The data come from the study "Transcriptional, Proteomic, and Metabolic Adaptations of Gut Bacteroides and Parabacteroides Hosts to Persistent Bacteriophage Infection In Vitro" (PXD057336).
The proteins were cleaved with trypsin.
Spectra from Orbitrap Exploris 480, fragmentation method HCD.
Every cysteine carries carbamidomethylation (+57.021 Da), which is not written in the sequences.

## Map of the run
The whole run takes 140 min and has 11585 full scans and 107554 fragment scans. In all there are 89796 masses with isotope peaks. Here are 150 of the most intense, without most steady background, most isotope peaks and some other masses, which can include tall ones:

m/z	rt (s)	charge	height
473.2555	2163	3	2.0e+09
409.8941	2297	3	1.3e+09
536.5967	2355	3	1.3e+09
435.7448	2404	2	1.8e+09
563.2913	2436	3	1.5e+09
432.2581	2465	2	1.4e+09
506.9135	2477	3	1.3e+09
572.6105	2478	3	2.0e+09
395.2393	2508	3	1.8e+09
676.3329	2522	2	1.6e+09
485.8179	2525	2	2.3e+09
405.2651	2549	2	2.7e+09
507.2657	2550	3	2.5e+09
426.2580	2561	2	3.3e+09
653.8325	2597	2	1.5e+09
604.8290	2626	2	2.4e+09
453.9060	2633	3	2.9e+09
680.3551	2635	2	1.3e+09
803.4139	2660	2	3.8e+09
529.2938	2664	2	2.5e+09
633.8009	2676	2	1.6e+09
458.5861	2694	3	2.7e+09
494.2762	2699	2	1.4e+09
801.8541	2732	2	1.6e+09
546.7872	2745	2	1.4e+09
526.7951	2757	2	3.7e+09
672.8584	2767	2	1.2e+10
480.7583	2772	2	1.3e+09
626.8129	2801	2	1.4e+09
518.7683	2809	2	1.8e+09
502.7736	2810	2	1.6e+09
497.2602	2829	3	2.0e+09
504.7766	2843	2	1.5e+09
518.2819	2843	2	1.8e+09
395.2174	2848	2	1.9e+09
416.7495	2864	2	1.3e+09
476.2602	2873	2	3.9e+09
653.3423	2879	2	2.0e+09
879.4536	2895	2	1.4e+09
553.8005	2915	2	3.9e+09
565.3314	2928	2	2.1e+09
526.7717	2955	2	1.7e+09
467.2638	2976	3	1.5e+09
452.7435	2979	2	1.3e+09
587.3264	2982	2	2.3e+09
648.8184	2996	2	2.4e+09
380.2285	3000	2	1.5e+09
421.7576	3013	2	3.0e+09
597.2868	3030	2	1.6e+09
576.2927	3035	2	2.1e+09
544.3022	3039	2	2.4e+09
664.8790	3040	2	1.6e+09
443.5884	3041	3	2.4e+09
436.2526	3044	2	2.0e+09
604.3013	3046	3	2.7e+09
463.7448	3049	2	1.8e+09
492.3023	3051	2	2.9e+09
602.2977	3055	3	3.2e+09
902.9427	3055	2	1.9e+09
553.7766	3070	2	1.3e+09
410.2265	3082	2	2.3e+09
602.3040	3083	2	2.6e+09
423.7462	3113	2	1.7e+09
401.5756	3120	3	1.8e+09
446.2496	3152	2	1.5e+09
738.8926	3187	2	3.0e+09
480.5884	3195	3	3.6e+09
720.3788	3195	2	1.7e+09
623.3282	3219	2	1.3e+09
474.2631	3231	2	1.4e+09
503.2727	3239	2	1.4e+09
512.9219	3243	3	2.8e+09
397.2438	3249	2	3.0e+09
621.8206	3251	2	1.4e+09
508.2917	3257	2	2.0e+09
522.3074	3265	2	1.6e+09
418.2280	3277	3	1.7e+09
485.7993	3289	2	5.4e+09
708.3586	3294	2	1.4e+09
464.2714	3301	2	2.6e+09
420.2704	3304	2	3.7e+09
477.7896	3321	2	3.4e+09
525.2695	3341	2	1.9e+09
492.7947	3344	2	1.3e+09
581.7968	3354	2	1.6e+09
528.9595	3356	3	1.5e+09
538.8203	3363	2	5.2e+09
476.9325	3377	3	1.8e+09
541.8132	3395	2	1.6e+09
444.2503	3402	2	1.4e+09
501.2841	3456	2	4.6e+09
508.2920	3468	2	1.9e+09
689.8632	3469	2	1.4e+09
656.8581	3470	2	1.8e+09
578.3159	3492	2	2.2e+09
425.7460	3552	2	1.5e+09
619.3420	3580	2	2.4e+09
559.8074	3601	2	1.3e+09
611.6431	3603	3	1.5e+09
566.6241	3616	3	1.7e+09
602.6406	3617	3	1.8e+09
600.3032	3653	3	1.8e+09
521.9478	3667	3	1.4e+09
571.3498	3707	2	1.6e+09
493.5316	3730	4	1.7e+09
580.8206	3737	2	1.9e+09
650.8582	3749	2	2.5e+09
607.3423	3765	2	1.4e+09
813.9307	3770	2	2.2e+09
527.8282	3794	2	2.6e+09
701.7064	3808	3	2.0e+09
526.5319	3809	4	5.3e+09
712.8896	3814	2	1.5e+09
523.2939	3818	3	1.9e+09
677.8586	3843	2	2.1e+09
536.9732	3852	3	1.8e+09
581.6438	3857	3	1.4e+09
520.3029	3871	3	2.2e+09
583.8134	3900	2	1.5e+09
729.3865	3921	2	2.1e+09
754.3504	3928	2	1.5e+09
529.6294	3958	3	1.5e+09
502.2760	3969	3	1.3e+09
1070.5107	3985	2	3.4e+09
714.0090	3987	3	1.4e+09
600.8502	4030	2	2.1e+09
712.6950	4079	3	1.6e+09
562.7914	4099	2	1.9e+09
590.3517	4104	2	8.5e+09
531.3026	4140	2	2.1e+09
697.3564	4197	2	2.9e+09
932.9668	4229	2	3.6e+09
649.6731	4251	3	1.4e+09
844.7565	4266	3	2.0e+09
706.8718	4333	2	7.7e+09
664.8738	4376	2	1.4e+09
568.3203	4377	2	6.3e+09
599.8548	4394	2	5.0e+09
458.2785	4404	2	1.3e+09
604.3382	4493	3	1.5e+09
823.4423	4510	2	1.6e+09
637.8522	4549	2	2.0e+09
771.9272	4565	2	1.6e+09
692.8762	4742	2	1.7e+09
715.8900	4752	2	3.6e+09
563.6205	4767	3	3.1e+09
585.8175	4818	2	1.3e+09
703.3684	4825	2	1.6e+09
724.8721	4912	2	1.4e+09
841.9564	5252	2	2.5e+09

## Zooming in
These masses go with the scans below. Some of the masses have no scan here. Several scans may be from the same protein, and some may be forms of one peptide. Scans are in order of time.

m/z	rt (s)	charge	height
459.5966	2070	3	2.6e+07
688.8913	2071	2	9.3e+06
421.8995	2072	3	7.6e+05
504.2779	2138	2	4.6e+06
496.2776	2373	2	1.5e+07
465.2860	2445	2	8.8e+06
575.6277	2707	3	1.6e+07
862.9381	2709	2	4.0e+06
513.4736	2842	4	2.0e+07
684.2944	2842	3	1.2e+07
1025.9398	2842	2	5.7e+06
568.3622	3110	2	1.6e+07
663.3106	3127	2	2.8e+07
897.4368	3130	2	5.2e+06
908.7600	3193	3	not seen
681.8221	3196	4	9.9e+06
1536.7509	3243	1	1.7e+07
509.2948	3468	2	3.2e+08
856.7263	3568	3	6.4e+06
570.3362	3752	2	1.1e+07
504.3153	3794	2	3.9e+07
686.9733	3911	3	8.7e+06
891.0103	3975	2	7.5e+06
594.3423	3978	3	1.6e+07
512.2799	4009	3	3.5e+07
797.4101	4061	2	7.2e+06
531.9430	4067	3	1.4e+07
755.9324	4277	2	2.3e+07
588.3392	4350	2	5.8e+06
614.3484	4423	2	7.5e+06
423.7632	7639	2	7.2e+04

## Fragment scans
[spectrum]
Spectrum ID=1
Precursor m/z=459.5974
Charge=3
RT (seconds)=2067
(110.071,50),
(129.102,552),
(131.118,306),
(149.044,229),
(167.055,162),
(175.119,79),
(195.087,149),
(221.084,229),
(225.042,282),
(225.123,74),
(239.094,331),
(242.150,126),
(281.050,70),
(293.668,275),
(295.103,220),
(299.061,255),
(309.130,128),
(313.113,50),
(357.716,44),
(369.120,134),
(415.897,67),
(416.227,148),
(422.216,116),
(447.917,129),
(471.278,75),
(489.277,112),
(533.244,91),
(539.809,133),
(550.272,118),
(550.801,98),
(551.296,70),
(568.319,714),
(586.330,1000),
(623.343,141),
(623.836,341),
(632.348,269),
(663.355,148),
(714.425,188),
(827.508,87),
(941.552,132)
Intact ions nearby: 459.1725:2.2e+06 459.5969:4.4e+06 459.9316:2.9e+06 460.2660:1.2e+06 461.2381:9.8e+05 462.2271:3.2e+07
Proposed peptide: LQGHNIKPSVQR
Est. probability: 0.99
Protein: Ferric uptake regulation protein (perR, A0A6N2SV50, Bacteroides intestinalis)
What each peak is: 110.071 -> Imm-H | 175.119 -> y1 | 195.087 -> int. GH | 225.123 -> b2-NH3 | 242.150 -> b2 | 293.668 -> y5++ | 309.130 -> int. GHN | 357.716 -> y6++ | 422.216 -> int. GHNI | 471.278 -> y8++ | 489.277 -> y4 | 533.244 -> b5-NH3 | 539.809 -> y9++ | 550.272 -> b5 | 568.319 -> y10++ | 586.330 -> y5 | 623.343 -> y11-H2O++ | 623.836 -> y11-NH3++ | 632.348 -> y11++ | 663.355 -> b6 | 714.425 -> y6 | 827.508 -> y7 | 941.552 -> y8

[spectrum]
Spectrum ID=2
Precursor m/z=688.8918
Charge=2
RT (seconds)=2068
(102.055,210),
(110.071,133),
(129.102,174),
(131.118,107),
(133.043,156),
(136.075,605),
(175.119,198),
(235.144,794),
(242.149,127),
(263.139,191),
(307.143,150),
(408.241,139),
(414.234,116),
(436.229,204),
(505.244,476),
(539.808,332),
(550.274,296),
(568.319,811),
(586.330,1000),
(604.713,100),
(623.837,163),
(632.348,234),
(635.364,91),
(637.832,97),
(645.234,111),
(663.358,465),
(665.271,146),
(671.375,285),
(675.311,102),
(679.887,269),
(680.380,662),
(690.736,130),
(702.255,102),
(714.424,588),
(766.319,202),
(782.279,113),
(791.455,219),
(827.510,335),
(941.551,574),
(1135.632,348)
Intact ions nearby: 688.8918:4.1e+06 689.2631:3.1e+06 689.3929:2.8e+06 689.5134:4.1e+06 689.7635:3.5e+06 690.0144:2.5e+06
The same neutral mass as scan 1, in a different charge state and at about the same time. The peaks in common include that scan's y1, y5, y6, y7, y8, y9++, y10++ and y11++.
Proposed peptide: LQGHNIKPSVQR
Est. probability: 0.99
Protein: Ferric uptake regulation protein (perR, A0A6N2SV50, Bacteroides intestinalis)
What each peak is: 110.071 -> Imm-H | 175.119 -> y1 | 242.149 -> b2 | 436.229 -> b4 | 539.808 -> y9++ | 550.274 -> b5 | 568.319 -> y10++ | 586.330 -> y5 | 623.837 -> y11-NH3++ | 632.348 -> y11++ | 635.364 -> a6 | 663.358 -> b6 | 679.887 -> precursor-H2O++ | 680.380 -> precursor-NH3++ | 714.424 -> y6 | 791.455 -> b7 | 827.510 -> y7 | 941.551 -> y8 | 1135.632 -> y10

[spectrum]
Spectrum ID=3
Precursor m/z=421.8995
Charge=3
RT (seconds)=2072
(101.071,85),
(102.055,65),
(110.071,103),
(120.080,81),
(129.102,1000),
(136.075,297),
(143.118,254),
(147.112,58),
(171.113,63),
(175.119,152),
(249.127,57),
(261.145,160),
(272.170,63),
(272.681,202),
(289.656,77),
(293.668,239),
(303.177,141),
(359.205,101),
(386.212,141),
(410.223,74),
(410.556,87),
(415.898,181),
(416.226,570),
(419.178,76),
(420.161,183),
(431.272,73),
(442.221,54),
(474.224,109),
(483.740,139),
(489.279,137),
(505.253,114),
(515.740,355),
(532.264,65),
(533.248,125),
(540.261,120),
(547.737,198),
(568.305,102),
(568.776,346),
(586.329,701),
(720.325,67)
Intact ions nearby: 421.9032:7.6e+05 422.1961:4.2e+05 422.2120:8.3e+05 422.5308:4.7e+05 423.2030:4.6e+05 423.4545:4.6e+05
Compared with scan 1, this peptide measures about 113.09 Da lighter. Shared peaks include scan 1's y1, y4, y5 and y5++.
Proposed peptide: QGHNIKPSVQR
Est. probability: 0.80
Next best: anything else - 0.20
Protein: Ferric uptake regulation protein (perR, A0A6N2SV50, Bacteroides intestinalis), if the peptide is right
What each peak is: 101.071 -> a1 | 110.071 -> Imm-H | 175.119 -> y1 | 293.668 -> y5++ | 303.177 -> y2 | 415.898 -> precursor-H2O+++ | 416.226 -> precursor-NH3+++ | 419.178 -> b4-H2O | 420.161 -> b4-NH3 | 489.279 -> y4 | 532.264 -> b5-H2O | 533.248 -> b5-NH3 | 586.329 -> y5

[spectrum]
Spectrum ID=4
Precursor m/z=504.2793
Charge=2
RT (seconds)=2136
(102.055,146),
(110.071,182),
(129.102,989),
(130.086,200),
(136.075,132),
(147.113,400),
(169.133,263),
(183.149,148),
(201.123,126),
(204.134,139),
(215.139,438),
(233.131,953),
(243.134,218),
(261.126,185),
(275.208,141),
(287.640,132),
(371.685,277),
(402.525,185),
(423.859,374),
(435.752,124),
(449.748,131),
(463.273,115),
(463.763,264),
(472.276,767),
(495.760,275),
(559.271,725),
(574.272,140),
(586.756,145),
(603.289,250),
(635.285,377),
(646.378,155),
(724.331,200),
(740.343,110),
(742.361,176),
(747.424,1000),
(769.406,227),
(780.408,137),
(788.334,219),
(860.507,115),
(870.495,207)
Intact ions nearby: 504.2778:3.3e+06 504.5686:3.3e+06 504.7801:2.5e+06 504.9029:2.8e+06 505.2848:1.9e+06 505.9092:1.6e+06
Proposed peptide: M[Oxidation]ITEELKK
Est. probability: 0.90
Protein: Phosphotransferase (DWX27_09445, A0A3E4KSU7, Bacteroides intestinalis)
What each peak is: 102.055 -> Imm-E | 129.102 -> y1-H2O | 130.086 -> y1-NH3 | 147.113 -> y1 | 233.131 -> a2 | 261.126 -> b2 | 275.208 -> y2 | 472.276 -> precursor-CH4SO++ | 495.760 -> precursor-NH3++ | 646.378 -> y5 | 747.424 -> y6 | 860.507 -> y7

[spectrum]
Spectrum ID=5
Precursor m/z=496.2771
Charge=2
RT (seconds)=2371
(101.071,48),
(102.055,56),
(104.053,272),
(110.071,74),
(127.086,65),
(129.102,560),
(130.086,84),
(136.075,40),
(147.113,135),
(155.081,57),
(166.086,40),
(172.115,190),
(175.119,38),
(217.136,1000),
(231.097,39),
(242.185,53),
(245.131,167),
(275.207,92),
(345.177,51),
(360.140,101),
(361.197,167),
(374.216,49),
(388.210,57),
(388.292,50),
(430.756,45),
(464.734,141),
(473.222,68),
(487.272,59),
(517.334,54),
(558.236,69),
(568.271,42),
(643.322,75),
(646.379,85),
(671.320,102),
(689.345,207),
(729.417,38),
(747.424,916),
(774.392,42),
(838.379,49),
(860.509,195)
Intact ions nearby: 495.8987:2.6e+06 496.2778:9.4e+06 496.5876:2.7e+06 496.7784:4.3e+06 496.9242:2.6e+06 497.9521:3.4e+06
Against scan 4, the neutral mass is about 16.00 Da lighter. Shared peaks include that scan's y1, y2, y5, y6 and y7.
Proposed peptide: MITEELKK
Est. probability: 0.99
Protein: Phosphotransferase (DWX27_09445, A0A3E4KSU7, Bacteroides intestinalis)
What each peak is: 102.055 -> Imm-E | 104.053 -> Imm-M | 129.102 -> y1-H2O | 130.086 -> y1-NH3 | 147.113 -> y1 | 217.136 -> a2 | 231.097 -> int. TE | 242.185 -> int. LK | 245.131 -> b2 | 275.207 -> y2 | 360.140 -> int. TEE | 374.216 -> y6++ | 388.292 -> y3 | 430.756 -> y7++ | 473.222 -> int. ITEE | 487.272 -> precursor-H2O++ | 517.334 -> y4 | 646.379 -> y5 | 729.417 -> y6-H2O | 747.424 -> y6 | 860.509 -> y7

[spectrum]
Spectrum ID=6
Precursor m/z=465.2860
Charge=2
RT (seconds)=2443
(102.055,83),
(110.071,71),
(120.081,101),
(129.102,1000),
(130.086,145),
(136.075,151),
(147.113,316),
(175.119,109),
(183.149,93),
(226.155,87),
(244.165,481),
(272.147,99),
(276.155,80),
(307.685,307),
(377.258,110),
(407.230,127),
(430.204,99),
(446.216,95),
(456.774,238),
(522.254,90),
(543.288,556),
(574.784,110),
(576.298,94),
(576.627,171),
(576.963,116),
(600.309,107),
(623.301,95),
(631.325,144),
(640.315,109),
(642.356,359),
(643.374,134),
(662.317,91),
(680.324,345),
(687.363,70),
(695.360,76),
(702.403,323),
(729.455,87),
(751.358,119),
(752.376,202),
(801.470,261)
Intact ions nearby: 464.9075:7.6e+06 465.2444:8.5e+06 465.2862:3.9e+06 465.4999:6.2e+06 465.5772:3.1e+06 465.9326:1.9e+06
Proposed peptide: KVEALLEK
Est. probability: 0.99
Protein: beta-glucosidase (DWZ32_09260, A0AB37MB26, Bacteroides intestinalis)
What each peak is: 102.055 -> Imm-E | 129.102 -> y1-H2O | 130.086 -> y1-NH3 | 147.113 -> y1 | 276.155 -> y2 | 456.774 -> precursor-NH3++ | 702.403 -> y6 | 801.470 -> y7
Probable second peptide in the scan: ITRGDVAGTDYPK [z=3] - 244.165 -> y2 | 407.230 -> y3 | 522.254 -> y4 | 543.288 -> b5 | 623.301 -> y5 | 642.356 -> b6 | 680.324 -> y6 | 751.358 -> y7

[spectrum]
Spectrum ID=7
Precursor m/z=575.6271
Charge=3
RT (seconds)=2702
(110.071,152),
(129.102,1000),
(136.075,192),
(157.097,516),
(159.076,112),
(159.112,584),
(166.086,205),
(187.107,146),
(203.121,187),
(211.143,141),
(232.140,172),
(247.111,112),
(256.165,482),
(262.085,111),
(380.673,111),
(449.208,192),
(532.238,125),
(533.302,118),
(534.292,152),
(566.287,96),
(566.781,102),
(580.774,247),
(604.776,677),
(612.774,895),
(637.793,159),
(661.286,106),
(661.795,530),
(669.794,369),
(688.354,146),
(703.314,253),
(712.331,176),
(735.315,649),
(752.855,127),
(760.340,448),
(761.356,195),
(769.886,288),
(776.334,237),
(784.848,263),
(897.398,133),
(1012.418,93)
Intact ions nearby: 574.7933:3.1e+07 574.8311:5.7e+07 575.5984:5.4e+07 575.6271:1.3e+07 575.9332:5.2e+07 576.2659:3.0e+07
Proposed peptide: SVYSAQHLAEHLNQK
Est. probability: 0.60
Next best: anything else - 0.40
Protein: Phosphotransferase (DWX27_09445, A0A3E4KSU7, Bacteroides intestinalis), if the peptide is right
What each peak is: 110.071 -> Imm-H | 129.102 -> y1-H2O | 136.075 -> Imm-Y | 159.112 -> a2 | 187.107 -> b2 | 688.354 -> y12++ | 769.886 -> y13++

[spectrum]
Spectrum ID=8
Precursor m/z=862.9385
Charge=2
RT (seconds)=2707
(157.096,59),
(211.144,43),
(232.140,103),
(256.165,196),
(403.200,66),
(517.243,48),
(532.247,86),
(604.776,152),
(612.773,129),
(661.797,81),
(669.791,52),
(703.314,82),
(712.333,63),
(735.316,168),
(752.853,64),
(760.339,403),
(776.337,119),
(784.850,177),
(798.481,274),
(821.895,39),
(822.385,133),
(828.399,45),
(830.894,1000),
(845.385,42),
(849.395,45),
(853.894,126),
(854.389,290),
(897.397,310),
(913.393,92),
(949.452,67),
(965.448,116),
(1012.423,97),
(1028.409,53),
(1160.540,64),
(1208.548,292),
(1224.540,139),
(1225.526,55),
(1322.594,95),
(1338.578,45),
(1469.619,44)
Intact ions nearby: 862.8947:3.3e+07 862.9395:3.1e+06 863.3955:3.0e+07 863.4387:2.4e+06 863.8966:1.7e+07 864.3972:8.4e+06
Proposed peptide: SVYSAQHLAEHLNQK
Est. probability: 0.60
Next best: anything else - 0.40
Protein: Phosphotransferase (DWX27_09445, A0A3E4KSU7, Bacteroides intestinalis), if the peptide is right
What each peak is: none made
Probable second peptide in the scan: GVVM[Oxidation]NPVDHPMGGGEGR [z=2] - 157.096 -> b2 | 232.140 -> y2 | 256.165 -> b3 | 403.200 -> b4 | 517.243 -> b5 | 532.247 -> y6 | 760.339 -> y8 | 897.397 -> y9 | 965.448 -> b9 | 1012.423 -> y10 | 1208.548 -> y12 | 1322.594 -> y13 | 1469.619 -> y14

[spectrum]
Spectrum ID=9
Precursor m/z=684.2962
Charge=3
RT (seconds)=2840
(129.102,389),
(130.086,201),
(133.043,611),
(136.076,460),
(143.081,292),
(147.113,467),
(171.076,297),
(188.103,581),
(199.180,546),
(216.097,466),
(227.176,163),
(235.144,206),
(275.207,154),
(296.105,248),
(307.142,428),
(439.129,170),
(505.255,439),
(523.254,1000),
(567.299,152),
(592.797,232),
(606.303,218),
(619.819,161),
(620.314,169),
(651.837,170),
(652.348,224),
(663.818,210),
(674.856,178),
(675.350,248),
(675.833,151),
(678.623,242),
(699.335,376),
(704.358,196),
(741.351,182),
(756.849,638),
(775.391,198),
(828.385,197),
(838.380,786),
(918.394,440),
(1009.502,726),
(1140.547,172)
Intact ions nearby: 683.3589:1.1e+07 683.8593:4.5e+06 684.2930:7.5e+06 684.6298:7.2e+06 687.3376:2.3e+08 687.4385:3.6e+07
Proposed peptide: NTCYDADTTPHAHFLCK
Est. probability: 0.99
Protein: Ferric uptake regulation protein (perR, A0A6N2SV50, Bacteroides intestinalis)
What each peak is: 129.102 -> y1-H2O | 130.086 -> y1-NH3 | 133.043 -> Imm-C(cam) | 136.076 -> Imm-Y | 147.113 -> y1 | 188.103 -> a2 | 216.097 -> b2 | 307.142 -> y2 | 439.129 -> int. CYD | 505.255 -> y8++ | 567.299 -> y4 | 606.303 -> y10++ | 663.818 -> y11++ | 678.623 -> precursor-NH3+++ | 699.335 -> y12++ | 704.358 -> y5 | 756.849 -> y13++ | 775.391 -> y6 | 838.380 -> y14++ | 918.394 -> y15++ | 1009.502 -> y8

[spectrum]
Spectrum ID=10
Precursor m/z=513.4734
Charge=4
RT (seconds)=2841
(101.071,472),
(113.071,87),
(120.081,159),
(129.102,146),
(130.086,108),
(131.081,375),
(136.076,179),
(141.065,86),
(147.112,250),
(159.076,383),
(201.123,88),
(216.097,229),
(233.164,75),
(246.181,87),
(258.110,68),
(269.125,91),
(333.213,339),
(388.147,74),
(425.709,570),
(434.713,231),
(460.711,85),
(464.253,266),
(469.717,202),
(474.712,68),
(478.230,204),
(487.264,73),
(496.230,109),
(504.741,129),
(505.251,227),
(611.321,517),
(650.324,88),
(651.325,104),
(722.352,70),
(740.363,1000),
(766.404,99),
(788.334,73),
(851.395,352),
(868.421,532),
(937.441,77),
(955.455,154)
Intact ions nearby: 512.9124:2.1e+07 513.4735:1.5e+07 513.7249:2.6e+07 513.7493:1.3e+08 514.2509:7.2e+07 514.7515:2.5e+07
The same neutral mass as scan 9, in a different charge state and at about the same time. Shared peaks include that scan's b2, y1 and y8++.
Proposed peptide: NTCYDADTTPHAHFLCK
Est. probability: 0.60
Next best: anything else - 0.40
Protein: Ferric uptake regulation protein (perR, A0A6N2SV50, Bacteroides intestinalis), if the peptide is right
What each peak is: 120.081 -> Imm-F | 129.102 -> y1-H2O | 130.086 -> y1-NH3 | 136.076 -> Imm-Y | 147.112 -> y1 | 216.097 -> b2 | 505.251 -> y8++
Probable second peptide in the scan: ASQEFMSVK [z=2] - 159.076 -> b2 | 246.181 -> y2 | 333.213 -> y3 | 464.253 -> y4 | 611.321 -> y5 | 740.363 -> y6 | 868.421 -> y7 | 955.455 -> y8

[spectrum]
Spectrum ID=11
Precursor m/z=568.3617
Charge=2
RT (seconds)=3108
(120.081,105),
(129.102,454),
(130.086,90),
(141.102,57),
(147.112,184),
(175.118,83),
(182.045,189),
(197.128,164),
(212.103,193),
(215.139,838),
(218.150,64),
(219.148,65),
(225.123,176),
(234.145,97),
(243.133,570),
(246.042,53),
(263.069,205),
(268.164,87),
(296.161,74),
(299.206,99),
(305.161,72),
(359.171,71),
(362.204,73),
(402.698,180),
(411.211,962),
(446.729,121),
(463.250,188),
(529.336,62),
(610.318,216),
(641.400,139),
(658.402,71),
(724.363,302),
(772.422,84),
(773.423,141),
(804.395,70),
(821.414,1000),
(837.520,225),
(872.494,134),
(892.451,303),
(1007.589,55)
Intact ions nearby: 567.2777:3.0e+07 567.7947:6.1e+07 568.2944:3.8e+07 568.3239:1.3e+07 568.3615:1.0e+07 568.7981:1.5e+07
Proposed peptide: KGLPVPQVVAK
Est. probability: 0.90
Protein: Phosphotransferase (DWX27_09445, A0A3E4KSU7, Bacteroides intestinalis)
What each peak is: 129.102 -> y1-H2O | 130.086 -> y1-NH3 | 147.112 -> y1 | 218.150 -> y2 | 299.206 -> b3 | 641.400 -> y6 | 837.520 -> y8
Probable second peptide in the scan: ELAPNFTQSK [z=2] - 234.145 -> y2 | 243.133 -> b2 | 362.204 -> y3 | 463.250 -> y4 | 610.318 -> y5 | 724.363 -> y6 | 821.414 -> y7 | 892.451 -> y8

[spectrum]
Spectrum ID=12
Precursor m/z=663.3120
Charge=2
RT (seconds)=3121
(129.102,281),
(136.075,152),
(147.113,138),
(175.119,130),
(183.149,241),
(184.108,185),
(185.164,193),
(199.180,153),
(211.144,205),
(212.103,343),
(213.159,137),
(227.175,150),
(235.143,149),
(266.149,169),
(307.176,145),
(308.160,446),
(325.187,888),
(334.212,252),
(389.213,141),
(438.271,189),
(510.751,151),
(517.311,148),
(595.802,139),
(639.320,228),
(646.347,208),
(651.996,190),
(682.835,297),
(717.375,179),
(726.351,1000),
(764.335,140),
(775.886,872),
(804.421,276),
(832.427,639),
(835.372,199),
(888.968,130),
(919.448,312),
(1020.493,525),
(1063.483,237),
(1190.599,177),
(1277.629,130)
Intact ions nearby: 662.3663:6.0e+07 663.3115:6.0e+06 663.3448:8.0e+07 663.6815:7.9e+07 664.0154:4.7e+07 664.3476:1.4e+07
Proposed peptide: VYDLACNDTVR
Est. probability: 0.90
Protein: Ferric uptake regulation protein (perR, A0A6N2SV50, Bacteroides intestinalis)
What each peak is: 136.075 -> Imm-Y | 175.119 -> y1 | 235.143 -> a2 | 764.335 -> y6 | 835.372 -> y7 | 1063.483 -> y9
Probable second peptide in the scan: NPIIVSSSGLTDSAEKNQK [z=3] - 147.113 -> y1 | 212.103 -> b2 | 325.187 -> b3 | 389.213 -> y3 | 438.271 -> b4 | 517.311 -> y4 | 804.421 -> y7 | 919.448 -> y8 | 1020.493 -> y9 | 1190.599 -> y11 | 1277.629 -> y12

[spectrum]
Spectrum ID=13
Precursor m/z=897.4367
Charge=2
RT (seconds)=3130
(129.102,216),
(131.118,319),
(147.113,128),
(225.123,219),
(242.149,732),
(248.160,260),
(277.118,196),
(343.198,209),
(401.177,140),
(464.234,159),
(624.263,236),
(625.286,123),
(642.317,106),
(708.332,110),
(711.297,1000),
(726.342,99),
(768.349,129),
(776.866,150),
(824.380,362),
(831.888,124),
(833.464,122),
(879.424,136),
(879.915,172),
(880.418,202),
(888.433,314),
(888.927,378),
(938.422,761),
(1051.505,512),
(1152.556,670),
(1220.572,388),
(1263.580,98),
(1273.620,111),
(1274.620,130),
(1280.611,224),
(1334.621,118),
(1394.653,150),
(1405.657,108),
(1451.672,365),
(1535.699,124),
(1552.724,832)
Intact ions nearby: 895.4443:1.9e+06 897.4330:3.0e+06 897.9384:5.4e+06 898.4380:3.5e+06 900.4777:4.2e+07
Proposed peptide: IQTGNQTLNISCTDTK
Est. probability: 0.99
Protein: beta-glucosidase (DWZ32_09260, A0AB37MB26, Bacteroides intestinalis)
What each peak is: 129.102 -> y1-H2O | 147.113 -> y1 | 225.123 -> b2-NH3 | 242.149 -> b2 | 248.160 -> y2 | 343.198 -> b3 | 401.177 -> int. QTGN | 464.234 -> y4 | 624.263 -> y5 | 625.286 -> b6-NH3 | 642.317 -> b6 | 711.297 -> y6 | 726.342 -> y13++ | 768.349 -> y14-NH3++ | 776.866 -> y14++ | 824.380 -> y7 | 831.888 -> y15-H2O++ | 888.433 -> precursor-H2O++ | 888.927 -> precursor-NH3++ | 938.422 -> y8 | 1051.505 -> y9 | 1152.556 -> y10 | 1263.580 -> y11-NH3 | 1280.611 -> y11 | 1394.653 -> y12 | 1451.672 -> y13 | 1535.699 -> y14-NH3 | 1552.724 -> y14

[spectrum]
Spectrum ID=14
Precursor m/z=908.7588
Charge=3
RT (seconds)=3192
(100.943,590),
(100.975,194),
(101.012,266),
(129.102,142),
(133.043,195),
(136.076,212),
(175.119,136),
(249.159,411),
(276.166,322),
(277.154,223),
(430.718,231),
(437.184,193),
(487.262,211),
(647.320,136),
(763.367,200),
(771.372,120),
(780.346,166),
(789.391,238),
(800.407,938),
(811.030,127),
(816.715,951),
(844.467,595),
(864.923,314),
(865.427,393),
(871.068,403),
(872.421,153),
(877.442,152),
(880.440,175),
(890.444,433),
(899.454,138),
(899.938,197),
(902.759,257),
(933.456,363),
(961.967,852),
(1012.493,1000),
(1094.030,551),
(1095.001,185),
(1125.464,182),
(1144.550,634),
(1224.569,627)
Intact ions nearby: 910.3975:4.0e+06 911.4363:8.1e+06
Proposed peptide: LYCTYTGHEPGTIEELPSSGSNRR
Est. probability: 0.99
Protein: Phosphotransferase (DWX27_09445, A0A3E4KSU7, Bacteroides intestinalis)
What each peak is: 133.043 -> Imm-C(cam) | 136.076 -> Imm-Y | 175.119 -> y1 | 249.159 -> a2 | 277.154 -> b2 | 430.718 -> y8++ | 437.184 -> b3 | 487.262 -> y9++ | 763.367 -> y21+++ | 800.407 -> y15++ | 816.715 -> y22+++ | 864.923 -> y16++ | 865.427 -> y16++ 13C | 871.068 -> y23+++ | 902.759 -> precursor-H2O+++ | 933.456 -> y17++ | 961.967 -> y18++ | 1012.493 -> y19++ | 1094.030 -> y20++ | 1125.464 -> b9 | 1144.550 -> y21++ | 1224.569 -> y22++

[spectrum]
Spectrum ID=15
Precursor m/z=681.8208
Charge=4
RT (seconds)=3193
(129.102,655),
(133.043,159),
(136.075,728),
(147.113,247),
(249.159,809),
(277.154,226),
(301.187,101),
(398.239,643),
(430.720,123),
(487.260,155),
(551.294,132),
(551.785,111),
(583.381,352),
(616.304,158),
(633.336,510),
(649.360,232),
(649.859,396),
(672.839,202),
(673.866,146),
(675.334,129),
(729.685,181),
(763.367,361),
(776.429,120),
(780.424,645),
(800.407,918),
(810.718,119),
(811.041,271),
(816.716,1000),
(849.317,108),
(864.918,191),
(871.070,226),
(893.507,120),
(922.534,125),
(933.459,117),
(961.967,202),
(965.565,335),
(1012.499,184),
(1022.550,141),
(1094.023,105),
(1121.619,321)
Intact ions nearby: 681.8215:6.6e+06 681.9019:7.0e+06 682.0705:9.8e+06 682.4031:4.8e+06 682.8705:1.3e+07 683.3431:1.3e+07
Same neutral mass as scan 14, in a different charge state and at about the same time. The peaks in common include that scan's y15++, y16++, y17++, y18++, y19++, y20++, y22+++ and y23+++.
Proposed peptide: LYCTYTGHEPGTIEELPSSGSNRR
Est. probability: 0.99
Protein: Phosphotransferase (DWX27_09445, A0A3E4KSU7, Bacteroides intestinalis)
What each peak is: 133.043 -> Imm-C(cam) | 136.075 -> Imm-Y | 249.159 -> a2 | 277.154 -> b2 | 430.720 -> y8++ | 487.260 -> y9++ | 551.785 -> y10++ | 616.304 -> y11++ | 672.839 -> y12++ | 675.334 -> y19+++ | 729.685 -> y20+++ | 763.367 -> y7 | 800.407 -> y15++ | 816.716 -> y22+++ | 864.918 -> y16++ | 871.070 -> y23+++ | 933.459 -> y17++ | 961.967 -> y18++ | 1012.499 -> y19++ | 1094.023 -> y20++

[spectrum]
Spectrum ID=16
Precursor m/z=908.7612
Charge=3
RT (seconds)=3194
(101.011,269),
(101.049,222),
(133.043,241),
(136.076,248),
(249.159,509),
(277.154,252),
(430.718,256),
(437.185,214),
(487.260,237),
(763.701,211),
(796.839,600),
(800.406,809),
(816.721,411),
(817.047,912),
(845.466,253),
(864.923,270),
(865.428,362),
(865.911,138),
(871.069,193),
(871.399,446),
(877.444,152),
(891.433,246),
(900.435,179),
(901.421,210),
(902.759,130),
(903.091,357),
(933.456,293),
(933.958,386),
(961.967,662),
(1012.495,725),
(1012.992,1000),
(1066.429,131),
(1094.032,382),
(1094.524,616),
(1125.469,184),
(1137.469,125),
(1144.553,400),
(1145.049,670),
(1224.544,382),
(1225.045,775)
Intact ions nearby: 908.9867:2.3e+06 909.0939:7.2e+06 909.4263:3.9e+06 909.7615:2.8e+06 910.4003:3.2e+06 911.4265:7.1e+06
Same precursor as scan 14 and at about the same time. Shared peaks include that scan's y16++, y17++, y18++, y19++, y20++, y21++, y22++ and y23+++.
Proposed peptide: LYCTYTGHEPGTIEELPSSGSNRR
Est. probability: 0.90
Protein: Phosphotransferase (DWX27_09445, A0A3E4KSU7, Bacteroides intestinalis)
What each peak is: 133.043 -> Imm-C(cam) | 136.076 -> Imm-Y | 249.159 -> a2 | 277.154 -> b2 | 430.718 -> y8++ | 437.185 -> b3 | 487.260 -> y9++ | 800.406 -> y15++ | 864.923 -> y16++ | 865.428 -> y16++ 13C | 871.069 -> y23+++ | 871.399 -> y23+++ 13C | 902.759 -> precursor-H2O+++ | 903.091 -> precursor-NH3+++ | 933.456 -> y17++ | 933.958 -> y17++ 13C | 961.967 -> y18++ | 1012.495 -> y19++ | 1012.992 -> y19++ 13C | 1094.032 -> y20++ | 1125.469 -> b9 | 1144.553 -> y21++ | 1145.049 -> y21++ 13C | 1224.544 -> y22++ | 1225.045 -> y22++ 13C

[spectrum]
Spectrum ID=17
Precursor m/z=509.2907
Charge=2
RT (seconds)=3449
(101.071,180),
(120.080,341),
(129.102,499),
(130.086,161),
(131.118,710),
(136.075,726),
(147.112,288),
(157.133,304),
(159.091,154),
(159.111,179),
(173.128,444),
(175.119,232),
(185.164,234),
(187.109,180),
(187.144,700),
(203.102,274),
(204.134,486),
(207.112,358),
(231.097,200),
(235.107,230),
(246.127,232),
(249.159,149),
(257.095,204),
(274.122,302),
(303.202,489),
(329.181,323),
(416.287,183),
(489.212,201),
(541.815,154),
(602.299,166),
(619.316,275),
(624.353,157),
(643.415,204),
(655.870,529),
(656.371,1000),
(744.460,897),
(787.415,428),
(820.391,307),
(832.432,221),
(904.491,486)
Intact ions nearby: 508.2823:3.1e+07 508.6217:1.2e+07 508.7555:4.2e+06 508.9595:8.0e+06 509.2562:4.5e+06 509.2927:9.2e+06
Proposed peptide: ICLQSLVGK
Est. probability: 0.60
Next best: ILCQSLVGK - 0.15; anything else - 0.25
Two adjacent residues could be the other way round.
What each peak is for the first candidate: 101.071 -> Imm-Q | 129.102 -> y1-H2O | 130.086 -> y1-NH3 | 147.112 -> y1 | 187.109 -> y2-NH3 | 204.134 -> y2 | 246.127 -> a2 | 274.122 -> b2 | 303.202 -> y3 | 329.181 -> int. LQS | 416.287 -> y4 | 489.212 -> int. CLQS | 602.299 -> b5 | 744.460 -> y7 | 904.491 -> y8

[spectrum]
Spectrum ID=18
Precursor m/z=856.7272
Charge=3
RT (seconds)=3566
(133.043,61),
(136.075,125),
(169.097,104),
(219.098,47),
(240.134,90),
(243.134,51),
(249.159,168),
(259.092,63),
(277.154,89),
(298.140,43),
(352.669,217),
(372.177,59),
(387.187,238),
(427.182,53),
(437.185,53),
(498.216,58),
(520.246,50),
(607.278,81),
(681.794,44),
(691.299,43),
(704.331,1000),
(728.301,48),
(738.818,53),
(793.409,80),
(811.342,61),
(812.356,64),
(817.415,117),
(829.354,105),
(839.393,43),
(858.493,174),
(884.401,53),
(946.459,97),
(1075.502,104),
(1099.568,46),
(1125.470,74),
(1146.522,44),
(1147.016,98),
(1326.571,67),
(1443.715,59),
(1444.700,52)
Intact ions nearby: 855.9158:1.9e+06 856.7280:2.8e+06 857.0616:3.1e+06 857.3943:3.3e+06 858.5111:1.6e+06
Compared with scan 15, the neutral mass is about 156.09 Da lighter. Recurring here: scan 15's b2. Shifted by that mass, divided by the ion's charge: that scan's y7 to 607.278 (y6 here), y8++ to 352.669 (y7++ here).
Proposed peptide: LYCTYTGHEPGTIEELPSSGSNR
Est. probability: 0.90
Protein: Phosphotransferase (DWX27_09445, A0A3E4KSU7, Bacteroides intestinalis)
What each peak is: 133.043 -> Imm-C(cam) | 136.075 -> Imm-Y | 243.134 -> int. IE | 249.159 -> a2 | 259.092 -> int. EE | 277.154 -> b2 | 352.669 -> y7++ | 372.177 -> int. IEE | 437.185 -> b3 | 520.246 -> y5 | 607.278 -> y6 | 681.794 -> b12-H2O++ | 704.331 -> y7 | 817.415 -> y8 | 946.459 -> y9 | 1075.502 -> y10 | 1125.470 -> b9 | 1146.522 -> y21++ | 1147.016 -> y21++ 13C | 1443.715 -> y14

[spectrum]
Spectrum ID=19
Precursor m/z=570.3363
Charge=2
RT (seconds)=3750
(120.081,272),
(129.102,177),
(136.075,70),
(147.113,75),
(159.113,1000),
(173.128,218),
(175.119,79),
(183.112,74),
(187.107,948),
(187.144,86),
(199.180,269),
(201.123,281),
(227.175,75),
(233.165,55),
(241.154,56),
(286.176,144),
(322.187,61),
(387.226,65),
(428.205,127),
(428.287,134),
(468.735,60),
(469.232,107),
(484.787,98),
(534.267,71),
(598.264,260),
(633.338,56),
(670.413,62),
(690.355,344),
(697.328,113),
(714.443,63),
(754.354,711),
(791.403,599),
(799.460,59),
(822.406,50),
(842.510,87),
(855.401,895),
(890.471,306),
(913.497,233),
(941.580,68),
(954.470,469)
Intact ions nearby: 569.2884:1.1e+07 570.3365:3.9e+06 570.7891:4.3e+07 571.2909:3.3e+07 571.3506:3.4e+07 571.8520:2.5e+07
Proposed peptide: IINEIEPLAK
Est. probability: 0.90
Protein: beta-glucosidase (DWZ32_09260, A0AB37MB26, Bacteroides intestinalis)
What each peak is: 129.102 -> y1-H2O | 147.113 -> y1 | 199.180 -> a2 | 201.123 -> y2-NH3 | 227.175 -> b2 | 428.287 -> y4 | 670.413 -> y6 | 799.460 -> y7 | 913.497 -> y8
Probable second peptide in the scan: SVVTGVEM[Oxidation]FR [z=2] - 175.119 -> y1 | 187.107 -> b2 | 286.176 -> b3 | 322.187 -> y2 | 387.226 -> b4 | 598.264 -> y4 | 754.354 -> y6 | 855.401 -> y7 | 954.470 -> y8

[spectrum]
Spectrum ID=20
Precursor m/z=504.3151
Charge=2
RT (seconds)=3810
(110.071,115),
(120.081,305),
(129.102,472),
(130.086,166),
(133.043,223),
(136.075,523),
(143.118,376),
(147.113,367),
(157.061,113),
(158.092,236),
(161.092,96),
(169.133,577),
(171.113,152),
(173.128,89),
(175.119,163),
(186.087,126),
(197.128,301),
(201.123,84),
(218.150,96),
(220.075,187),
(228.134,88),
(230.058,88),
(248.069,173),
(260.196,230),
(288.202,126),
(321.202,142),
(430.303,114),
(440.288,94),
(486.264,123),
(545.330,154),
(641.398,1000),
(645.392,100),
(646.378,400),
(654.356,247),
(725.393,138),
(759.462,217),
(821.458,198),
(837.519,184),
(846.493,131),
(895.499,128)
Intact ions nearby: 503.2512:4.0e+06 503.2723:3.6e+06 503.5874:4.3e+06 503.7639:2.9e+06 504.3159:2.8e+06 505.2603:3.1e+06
Compared with scan 11, the neutral mass is about 128.09 Da lighter. Recurring here: scan 11's y1, y2, y6 and y8. Shifted by that mass: scan 11's b3 to 171.113 (b2 here).
Proposed peptide: GLPVPQVVAK
Est. probability: 0.90
Protein: Phosphotransferase (DWX27_09445, A0A3E4KSU7, Bacteroides intestinalis)
What each peak is: 129.102 -> y1-H2O | 130.086 -> y1-NH3 | 143.118 -> a2 | 147.113 -> y1 | 171.113 -> b2 | 201.123 -> y2-NH3 | 218.150 -> y2 | 321.202 -> y6++ | 641.398 -> y6 | 837.519 -> y8

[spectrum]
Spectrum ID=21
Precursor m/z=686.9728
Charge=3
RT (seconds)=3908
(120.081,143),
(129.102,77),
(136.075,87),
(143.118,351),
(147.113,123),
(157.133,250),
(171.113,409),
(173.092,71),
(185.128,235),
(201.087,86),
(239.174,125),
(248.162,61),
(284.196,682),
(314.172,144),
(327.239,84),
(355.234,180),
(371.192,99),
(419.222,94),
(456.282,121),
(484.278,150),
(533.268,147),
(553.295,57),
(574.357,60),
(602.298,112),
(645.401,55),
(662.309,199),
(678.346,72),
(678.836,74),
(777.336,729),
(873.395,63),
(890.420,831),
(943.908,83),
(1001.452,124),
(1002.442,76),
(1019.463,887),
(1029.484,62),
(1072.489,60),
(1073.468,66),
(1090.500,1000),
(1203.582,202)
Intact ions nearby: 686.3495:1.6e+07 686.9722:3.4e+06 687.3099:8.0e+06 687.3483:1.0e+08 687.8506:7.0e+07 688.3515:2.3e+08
Proposed peptide: ATGMEFQEDRLEDDFQK
Est. probability: 0.60
Next best: anything else - 0.40
Protein: Phosphotransferase (DWX27_09445, A0A3E4KSU7, Bacteroides intestinalis), if the peptide is right
What each peak is: 120.081 -> Imm-F | 129.102 -> y1-H2O | 147.113 -> y1 | 173.092 -> b2 | 943.908 -> y15++
Probable second peptide in the scan: GLLAELDENGNTK [z=2] - 171.113 -> b2 | 248.162 -> y2 | 284.196 -> b3 | 355.234 -> b4 | 419.222 -> y4 | 484.278 -> b5 | 533.268 -> y5 | 662.309 -> y6 | 777.336 -> y7 | 890.420 -> y8 | 1019.463 -> y9 | 1090.500 -> y10 | 1203.582 -> y11

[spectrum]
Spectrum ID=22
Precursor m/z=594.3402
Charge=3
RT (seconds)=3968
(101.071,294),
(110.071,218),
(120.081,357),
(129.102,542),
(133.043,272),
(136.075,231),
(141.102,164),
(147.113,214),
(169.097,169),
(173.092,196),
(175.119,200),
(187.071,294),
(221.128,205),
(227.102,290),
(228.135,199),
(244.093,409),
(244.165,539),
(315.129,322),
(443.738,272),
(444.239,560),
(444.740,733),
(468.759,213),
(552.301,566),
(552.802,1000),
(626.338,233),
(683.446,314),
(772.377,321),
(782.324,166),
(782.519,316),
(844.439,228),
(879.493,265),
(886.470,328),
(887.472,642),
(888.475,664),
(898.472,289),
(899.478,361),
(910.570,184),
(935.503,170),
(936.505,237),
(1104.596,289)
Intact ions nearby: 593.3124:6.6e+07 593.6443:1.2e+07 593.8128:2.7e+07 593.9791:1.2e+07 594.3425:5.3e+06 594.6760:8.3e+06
Proposed peptide: AKEEISNVQVVQLVPK
Est. probability: 0.90
Protein: DUF2975 domain-containing protein (HMPREF2531_03519, A0A139L1Q2, Bacteroides intestinalis)
What each peak is: 101.071 -> Imm-Q | 129.102 -> y1-H2O | 147.113 -> y1 | 244.165 -> y2 | 683.446 -> y6 | 772.377 -> b7 | 782.519 -> y7 | 910.570 -> y8

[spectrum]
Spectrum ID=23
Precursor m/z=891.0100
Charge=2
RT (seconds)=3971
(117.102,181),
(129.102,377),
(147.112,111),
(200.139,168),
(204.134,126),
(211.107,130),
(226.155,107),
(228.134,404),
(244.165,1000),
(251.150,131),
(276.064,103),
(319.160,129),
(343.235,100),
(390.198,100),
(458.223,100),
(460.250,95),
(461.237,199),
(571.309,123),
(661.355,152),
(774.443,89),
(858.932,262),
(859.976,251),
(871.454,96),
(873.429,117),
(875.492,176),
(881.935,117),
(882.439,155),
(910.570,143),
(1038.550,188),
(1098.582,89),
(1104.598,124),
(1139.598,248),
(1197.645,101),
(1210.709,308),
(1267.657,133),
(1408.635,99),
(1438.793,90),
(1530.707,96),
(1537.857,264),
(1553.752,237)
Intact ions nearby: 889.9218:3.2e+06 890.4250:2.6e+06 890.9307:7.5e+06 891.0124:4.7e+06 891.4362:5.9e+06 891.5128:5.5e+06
The same neutral mass as scan 22, at another charge and at about the same time. The peaks in common include that scan's y1, y2 and y8.
Proposed peptide: AKEEISNVQVVQLVPK
Est. probability: 0.99
Protein: DUF2975 domain-containing protein (HMPREF2531_03519, A0A139L1Q2, Bacteroides intestinalis)
What each peak is: 129.102 -> y1-H2O | 147.112 -> y1 | 200.139 -> b2 | 226.155 -> y2-H2O | 244.165 -> y2 | 343.235 -> y3 | 458.223 -> b4 | 571.309 -> b5 | 871.454 -> b8 | 910.570 -> y8 | 1098.582 -> b10 | 1197.645 -> b11 | 1210.709 -> y11 | 1438.793 -> b13 | 1537.857 -> b14

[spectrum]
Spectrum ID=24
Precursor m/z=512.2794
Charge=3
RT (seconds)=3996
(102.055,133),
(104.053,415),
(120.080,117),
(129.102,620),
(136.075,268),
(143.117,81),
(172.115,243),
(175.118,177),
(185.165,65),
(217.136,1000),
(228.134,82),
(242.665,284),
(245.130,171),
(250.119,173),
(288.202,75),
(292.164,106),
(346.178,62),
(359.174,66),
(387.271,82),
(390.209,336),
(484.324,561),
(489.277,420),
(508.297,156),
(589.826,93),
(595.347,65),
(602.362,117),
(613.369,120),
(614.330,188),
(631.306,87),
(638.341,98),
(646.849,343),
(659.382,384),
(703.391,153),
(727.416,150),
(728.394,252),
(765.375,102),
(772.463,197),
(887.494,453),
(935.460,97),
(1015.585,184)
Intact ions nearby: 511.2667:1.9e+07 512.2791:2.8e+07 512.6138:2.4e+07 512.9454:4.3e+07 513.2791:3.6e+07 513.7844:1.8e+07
Proposed peptide: YKPFTGLDEPVIR
Est. probability: 0.99
Protein: Phosphotransferase (DWX27_09445, A0A3E4KSU7, Bacteroides intestinalis)
What each peak is: 102.055 -> Imm-E | 120.080 -> Imm-F | 136.075 -> Imm-Y | 175.118 -> y1 | 242.665 -> y4++ | 288.202 -> y2 | 292.164 -> b2 | 346.178 -> int. PFT | 387.271 -> y3 | 484.324 -> y4 | 613.369 -> y5 | 631.306 -> int. PFTGLD | 728.394 -> y6
Probable second peptide in the scan: MINYKDLGLVNTR [z=3] - 245.130 -> b2 | 359.174 -> b3 | 390.209 -> y3 | 489.277 -> y4 | 602.362 -> y5 | 659.382 -> y6 | 772.463 -> y7 | 887.494 -> y8 | 935.460 -> b8 | 1015.585 -> y9

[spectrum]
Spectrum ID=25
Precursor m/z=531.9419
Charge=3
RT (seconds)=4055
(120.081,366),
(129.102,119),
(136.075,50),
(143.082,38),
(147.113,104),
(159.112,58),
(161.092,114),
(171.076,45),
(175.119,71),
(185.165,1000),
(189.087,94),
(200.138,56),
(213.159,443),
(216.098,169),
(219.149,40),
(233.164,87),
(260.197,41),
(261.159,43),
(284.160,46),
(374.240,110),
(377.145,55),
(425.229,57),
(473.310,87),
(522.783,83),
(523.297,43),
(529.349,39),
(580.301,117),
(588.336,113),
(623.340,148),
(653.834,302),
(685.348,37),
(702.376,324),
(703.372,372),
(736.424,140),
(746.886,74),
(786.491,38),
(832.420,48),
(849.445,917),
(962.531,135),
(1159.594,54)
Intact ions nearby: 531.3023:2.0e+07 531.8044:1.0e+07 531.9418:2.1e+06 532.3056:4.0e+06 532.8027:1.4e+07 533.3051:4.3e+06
Proposed peptide: TSVFDEEEKQLLR
Est. probability: 0.99
Protein: Phosphotransferase (DWX27_09445, A0A3E4KSU7, Bacteroides intestinalis)
What each peak is: 120.081 -> Imm-F | 161.092 -> a2 | 171.076 -> b2-H2O | 175.119 -> y1 | 189.087 -> b2 | 522.783 -> y8++ | 529.349 -> y4 | 580.301 -> y9++ | 653.834 -> y10++ | 703.372 -> y11++ | 746.886 -> y12++ | 1159.594 -> y9
Probable second peptide in the scan: VLFNDVNLK [z=2] - 147.113 -> y1 | 213.159 -> b2 | 260.197 -> y2 | 374.240 -> y3 | 473.310 -> y4 | 588.336 -> y5 | 702.376 -> y6 | 849.445 -> y7 | 962.531 -> y8

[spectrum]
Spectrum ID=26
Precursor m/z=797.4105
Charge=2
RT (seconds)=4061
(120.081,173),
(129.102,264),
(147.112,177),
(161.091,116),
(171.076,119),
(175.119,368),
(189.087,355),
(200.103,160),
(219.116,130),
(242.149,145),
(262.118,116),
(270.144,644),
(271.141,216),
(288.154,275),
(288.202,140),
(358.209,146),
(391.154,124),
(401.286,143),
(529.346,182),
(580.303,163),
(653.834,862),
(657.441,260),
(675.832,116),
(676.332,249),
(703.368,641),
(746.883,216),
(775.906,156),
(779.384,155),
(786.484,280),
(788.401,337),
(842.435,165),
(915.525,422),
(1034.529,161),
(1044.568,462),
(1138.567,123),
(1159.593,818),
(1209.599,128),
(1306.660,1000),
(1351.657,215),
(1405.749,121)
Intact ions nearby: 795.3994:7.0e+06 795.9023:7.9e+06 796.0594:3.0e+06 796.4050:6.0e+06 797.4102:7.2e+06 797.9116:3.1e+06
The same neutral mass as scan 25, in a different charge state and at about the same time. Shared peaks include that scan's b2, y1, y4, y9, y9++, y10++, y11++ and y12++.
Proposed peptide: TSVFDEEEKQLLR
Est. probability: 0.99
Protein: Phosphotransferase (DWX27_09445, A0A3E4KSU7, Bacteroides intestinalis)
What each peak is: 120.081 -> Imm-F | 161.091 -> a2 | 171.076 -> b2-H2O | 175.119 -> y1 | 189.087 -> b2 | 242.149 -> int. QL | 270.144 -> b3-H2O | 288.154 -> b3 | 288.202 -> y2 | 401.286 -> y3 | 529.346 -> y4 | 580.303 -> y9++ | 653.834 -> y10++ | 657.441 -> y5 | 703.368 -> y11++ | 746.883 -> y12++ | 786.484 -> y6 | 788.401 -> precursor-H2O++ | 915.525 -> y7 | 1044.568 -> y8 | 1159.593 -> y9 | 1306.660 -> y10

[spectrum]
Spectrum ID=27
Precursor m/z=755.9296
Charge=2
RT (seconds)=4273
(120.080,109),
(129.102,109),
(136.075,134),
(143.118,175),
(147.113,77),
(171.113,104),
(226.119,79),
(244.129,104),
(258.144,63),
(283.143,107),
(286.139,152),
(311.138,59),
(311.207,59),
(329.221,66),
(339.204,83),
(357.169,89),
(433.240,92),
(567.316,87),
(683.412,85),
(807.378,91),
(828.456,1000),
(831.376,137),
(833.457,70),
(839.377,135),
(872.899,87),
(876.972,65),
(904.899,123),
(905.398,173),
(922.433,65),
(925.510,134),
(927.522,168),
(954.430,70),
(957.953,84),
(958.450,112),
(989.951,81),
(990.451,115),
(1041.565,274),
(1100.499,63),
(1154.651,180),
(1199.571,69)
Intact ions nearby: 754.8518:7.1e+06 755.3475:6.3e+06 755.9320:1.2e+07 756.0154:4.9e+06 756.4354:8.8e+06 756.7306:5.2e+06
Proposed peptide: VGSILNVPQGIAQSK
Est. probability: 0.99
Protein: beta-glucosidase (DWZ32_09260, A0AB37MB26, Bacteroides intestinalis)
What each peak is: 129.102 -> a2 | 143.118 -> int. GI-CO | 147.113 -> y1 | 171.113 -> int. GI | 226.119 -> b3-H2O | 244.129 -> b3 | 258.144 -> int. GSI | 339.204 -> b4-H2O | 433.240 -> y4 | 567.316 -> b6-NH3 | 683.412 -> b7 | 828.456 -> y8 | 927.522 -> y9 | 1041.565 -> y10 | 1154.651 -> y11

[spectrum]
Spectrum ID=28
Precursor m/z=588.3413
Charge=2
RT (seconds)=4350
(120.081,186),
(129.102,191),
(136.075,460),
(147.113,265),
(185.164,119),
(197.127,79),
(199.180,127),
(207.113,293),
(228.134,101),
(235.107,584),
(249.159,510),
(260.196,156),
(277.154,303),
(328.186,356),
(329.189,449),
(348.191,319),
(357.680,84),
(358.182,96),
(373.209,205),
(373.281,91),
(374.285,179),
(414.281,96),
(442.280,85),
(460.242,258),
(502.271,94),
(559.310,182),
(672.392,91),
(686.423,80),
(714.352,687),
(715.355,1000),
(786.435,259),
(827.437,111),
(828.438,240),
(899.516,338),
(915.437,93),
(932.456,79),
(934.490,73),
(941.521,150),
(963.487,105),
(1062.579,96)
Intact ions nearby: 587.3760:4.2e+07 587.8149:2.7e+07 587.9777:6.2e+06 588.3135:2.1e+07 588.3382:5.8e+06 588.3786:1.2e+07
Proposed peptide: LYLNIVSPEK
Est. probability: 0.90
Protein: ATP synthase F1 subunit epsilon (atpC, A0A414LA58, Bacteroides intestinalis)
What each peak is: 129.102 -> y1-H2O | 136.075 -> Imm-Y | 147.113 -> y1 | 249.159 -> a2 | 277.154 -> b2 | 328.186 -> y6-NH3++ | 373.209 -> y3 | 460.242 -> y4 | 559.310 -> y5 | 672.392 -> y6 | 786.435 -> y7 | 899.516 -> y8 | 1062.579 -> y9

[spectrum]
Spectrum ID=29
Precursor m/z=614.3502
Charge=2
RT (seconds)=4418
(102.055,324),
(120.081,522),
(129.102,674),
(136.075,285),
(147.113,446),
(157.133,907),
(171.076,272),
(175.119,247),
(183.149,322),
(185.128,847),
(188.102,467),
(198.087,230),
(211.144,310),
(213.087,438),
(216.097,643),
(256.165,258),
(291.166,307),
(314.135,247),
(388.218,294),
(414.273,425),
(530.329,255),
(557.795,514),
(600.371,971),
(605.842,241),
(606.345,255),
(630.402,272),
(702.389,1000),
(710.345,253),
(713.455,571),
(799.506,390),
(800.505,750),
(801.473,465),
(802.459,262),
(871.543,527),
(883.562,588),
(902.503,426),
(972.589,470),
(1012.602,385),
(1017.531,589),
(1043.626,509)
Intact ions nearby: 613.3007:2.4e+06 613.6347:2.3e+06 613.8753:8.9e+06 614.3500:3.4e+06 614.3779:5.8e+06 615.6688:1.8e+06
Proposed peptide: NTEGILPLVSGK
Est. probability: 0.99
Protein: beta-glucosidase (DWZ32_09260, A0AB37MB26, Bacteroides intestinalis)
What each peak is: 102.055 -> Imm-E | 129.102 -> y1-H2O | 147.113 -> y1 | 188.102 -> a2 | 198.087 -> b2-H2O | 216.097 -> b2 | 291.166 -> y3 | 600.371 -> y6 | 605.842 -> precursor-NH3++ | 606.345 -> precursor-NH3++ 13C | 713.455 -> y7 | 883.562 -> y9 | 1012.602 -> y10

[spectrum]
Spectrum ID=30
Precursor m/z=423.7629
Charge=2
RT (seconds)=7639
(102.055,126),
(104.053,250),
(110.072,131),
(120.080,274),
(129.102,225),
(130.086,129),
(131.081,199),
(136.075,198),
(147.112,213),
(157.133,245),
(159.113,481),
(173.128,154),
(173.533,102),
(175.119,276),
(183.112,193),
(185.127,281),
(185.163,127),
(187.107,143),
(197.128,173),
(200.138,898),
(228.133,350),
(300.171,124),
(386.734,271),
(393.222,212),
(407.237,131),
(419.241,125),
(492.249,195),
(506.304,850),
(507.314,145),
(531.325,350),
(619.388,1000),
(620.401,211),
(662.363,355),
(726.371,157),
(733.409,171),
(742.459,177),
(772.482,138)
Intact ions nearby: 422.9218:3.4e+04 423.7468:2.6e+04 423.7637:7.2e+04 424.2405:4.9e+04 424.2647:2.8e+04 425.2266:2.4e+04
Proposed peptide: no reliable match

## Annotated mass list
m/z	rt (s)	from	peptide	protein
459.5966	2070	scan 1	LQGHNIKPSVQR	perR
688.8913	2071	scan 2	LQGHNIKPSVQR	perR
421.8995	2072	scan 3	QGHNIKPSVQR (uncertain)	perR, if the peptide is right
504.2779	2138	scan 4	M[Oxidation]ITEELKK	Phosphotransferase (A0A3E4KSU7)
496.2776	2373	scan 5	MITEELKK	Phosphotransferase (A0A3E4KSU7)
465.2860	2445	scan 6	KVEALLEK	beta-glucosidase (A0AB37MB26)
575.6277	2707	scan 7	SVYSAQHLAEHLNQK (uncertain)	Phosphotransferase (A0A3E4KSU7), if the peptide is right
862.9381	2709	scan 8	SVYSAQHLAEHLNQK (uncertain)	Phosphotransferase (A0A3E4KSU7), if the peptide is right
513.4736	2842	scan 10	NTCYDADTTPHAHFLCK (uncertain)	perR, if the peptide is right
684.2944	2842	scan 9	NTCYDADTTPHAHFLCK	perR
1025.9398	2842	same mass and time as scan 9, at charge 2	NTCYDADTTPHAHFLCK	perR
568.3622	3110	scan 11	KGLPVPQVVAK	Phosphotransferase (A0A3E4KSU7)
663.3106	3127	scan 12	VYDLACNDTVR	perR
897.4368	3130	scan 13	IQTGNQTLNISCTDTK	beta-glucosidase (A0AB37MB26)
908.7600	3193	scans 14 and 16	LYCTYTGHEPGTIEELPSSGSNRR	Phosphotransferase (A0A3E4KSU7)
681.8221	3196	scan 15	LYCTYTGHEPGTIEELPSSGSNRR	Phosphotransferase (A0A3E4KSU7)
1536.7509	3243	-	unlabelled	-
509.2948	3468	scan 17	ICLQSLVGK (uncertain)	-
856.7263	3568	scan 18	LYCTYTGHEPGTIEELPSSGSNR	Phosphotransferase (A0A3E4KSU7)
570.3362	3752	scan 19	IINEIEPLAK	beta-glucosidase (A0AB37MB26)
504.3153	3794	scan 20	GLPVPQVVAK	Phosphotransferase (A0A3E4KSU7)
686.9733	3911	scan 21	ATGMEFQEDRLEDDFQK (uncertain)	Phosphotransferase (A0A3E4KSU7), if the peptide is right
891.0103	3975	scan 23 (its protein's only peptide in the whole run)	AKEEISNVQVVQLVPK	DUF2975 domain-containing protein (A0A139L1Q2) (rests on one peptide)
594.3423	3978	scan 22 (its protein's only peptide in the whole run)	AKEEISNVQVVQLVPK	DUF2975 domain-containing protein (A0A139L1Q2) (rests on one peptide)
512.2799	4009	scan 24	YKPFTGLDEPVIR	Phosphotransferase (A0A3E4KSU7)
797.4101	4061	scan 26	TSVFDEEEKQLLR	Phosphotransferase (A0A3E4KSU7)
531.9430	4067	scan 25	TSVFDEEEKQLLR	Phosphotransferase (A0A3E4KSU7)
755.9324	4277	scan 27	VGSILNVPQGIAQSK	beta-glucosidase (A0AB37MB26)
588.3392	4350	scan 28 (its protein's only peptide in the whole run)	LYLNIVSPEK	atpC (rests on one peptide)
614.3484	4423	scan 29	NTEGILPLVSGK	beta-glucosidase (A0AB37MB26)
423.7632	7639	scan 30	unlabelled	-

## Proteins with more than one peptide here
- Scans 1, 2, 9 and 12: 3 peptides of Ferric uptake regulation protein (perR, A0A6N2SV50, Bacteroides intestinalis). These scans cover residues 8-19, 76-92 and 97-107 of its 136 residues. Scans 3 and 10 may belong here too.
- Scans 4, 5, 11, 14, 15, 16, 18, 20, 24, 25 and 26: 7 peptides of Phosphotransferase (DWX27_09445, A0A3E4KSU7, Bacteroides intestinalis). These scans cover residues 1-32, 66-76, 103-115 and 381-393 of its 476 residues. Scans 7, 8 and 21 may belong here too.
- Scans 6, 13, 19, 27 and 29: 5 peptides of beta-glucosidase (DWZ32_09260, A0AB37MB26, Bacteroides intestinalis). These scans cover residues 37-44, 88-102, 422-433, 569-578 and 755-770 of its 778 residues.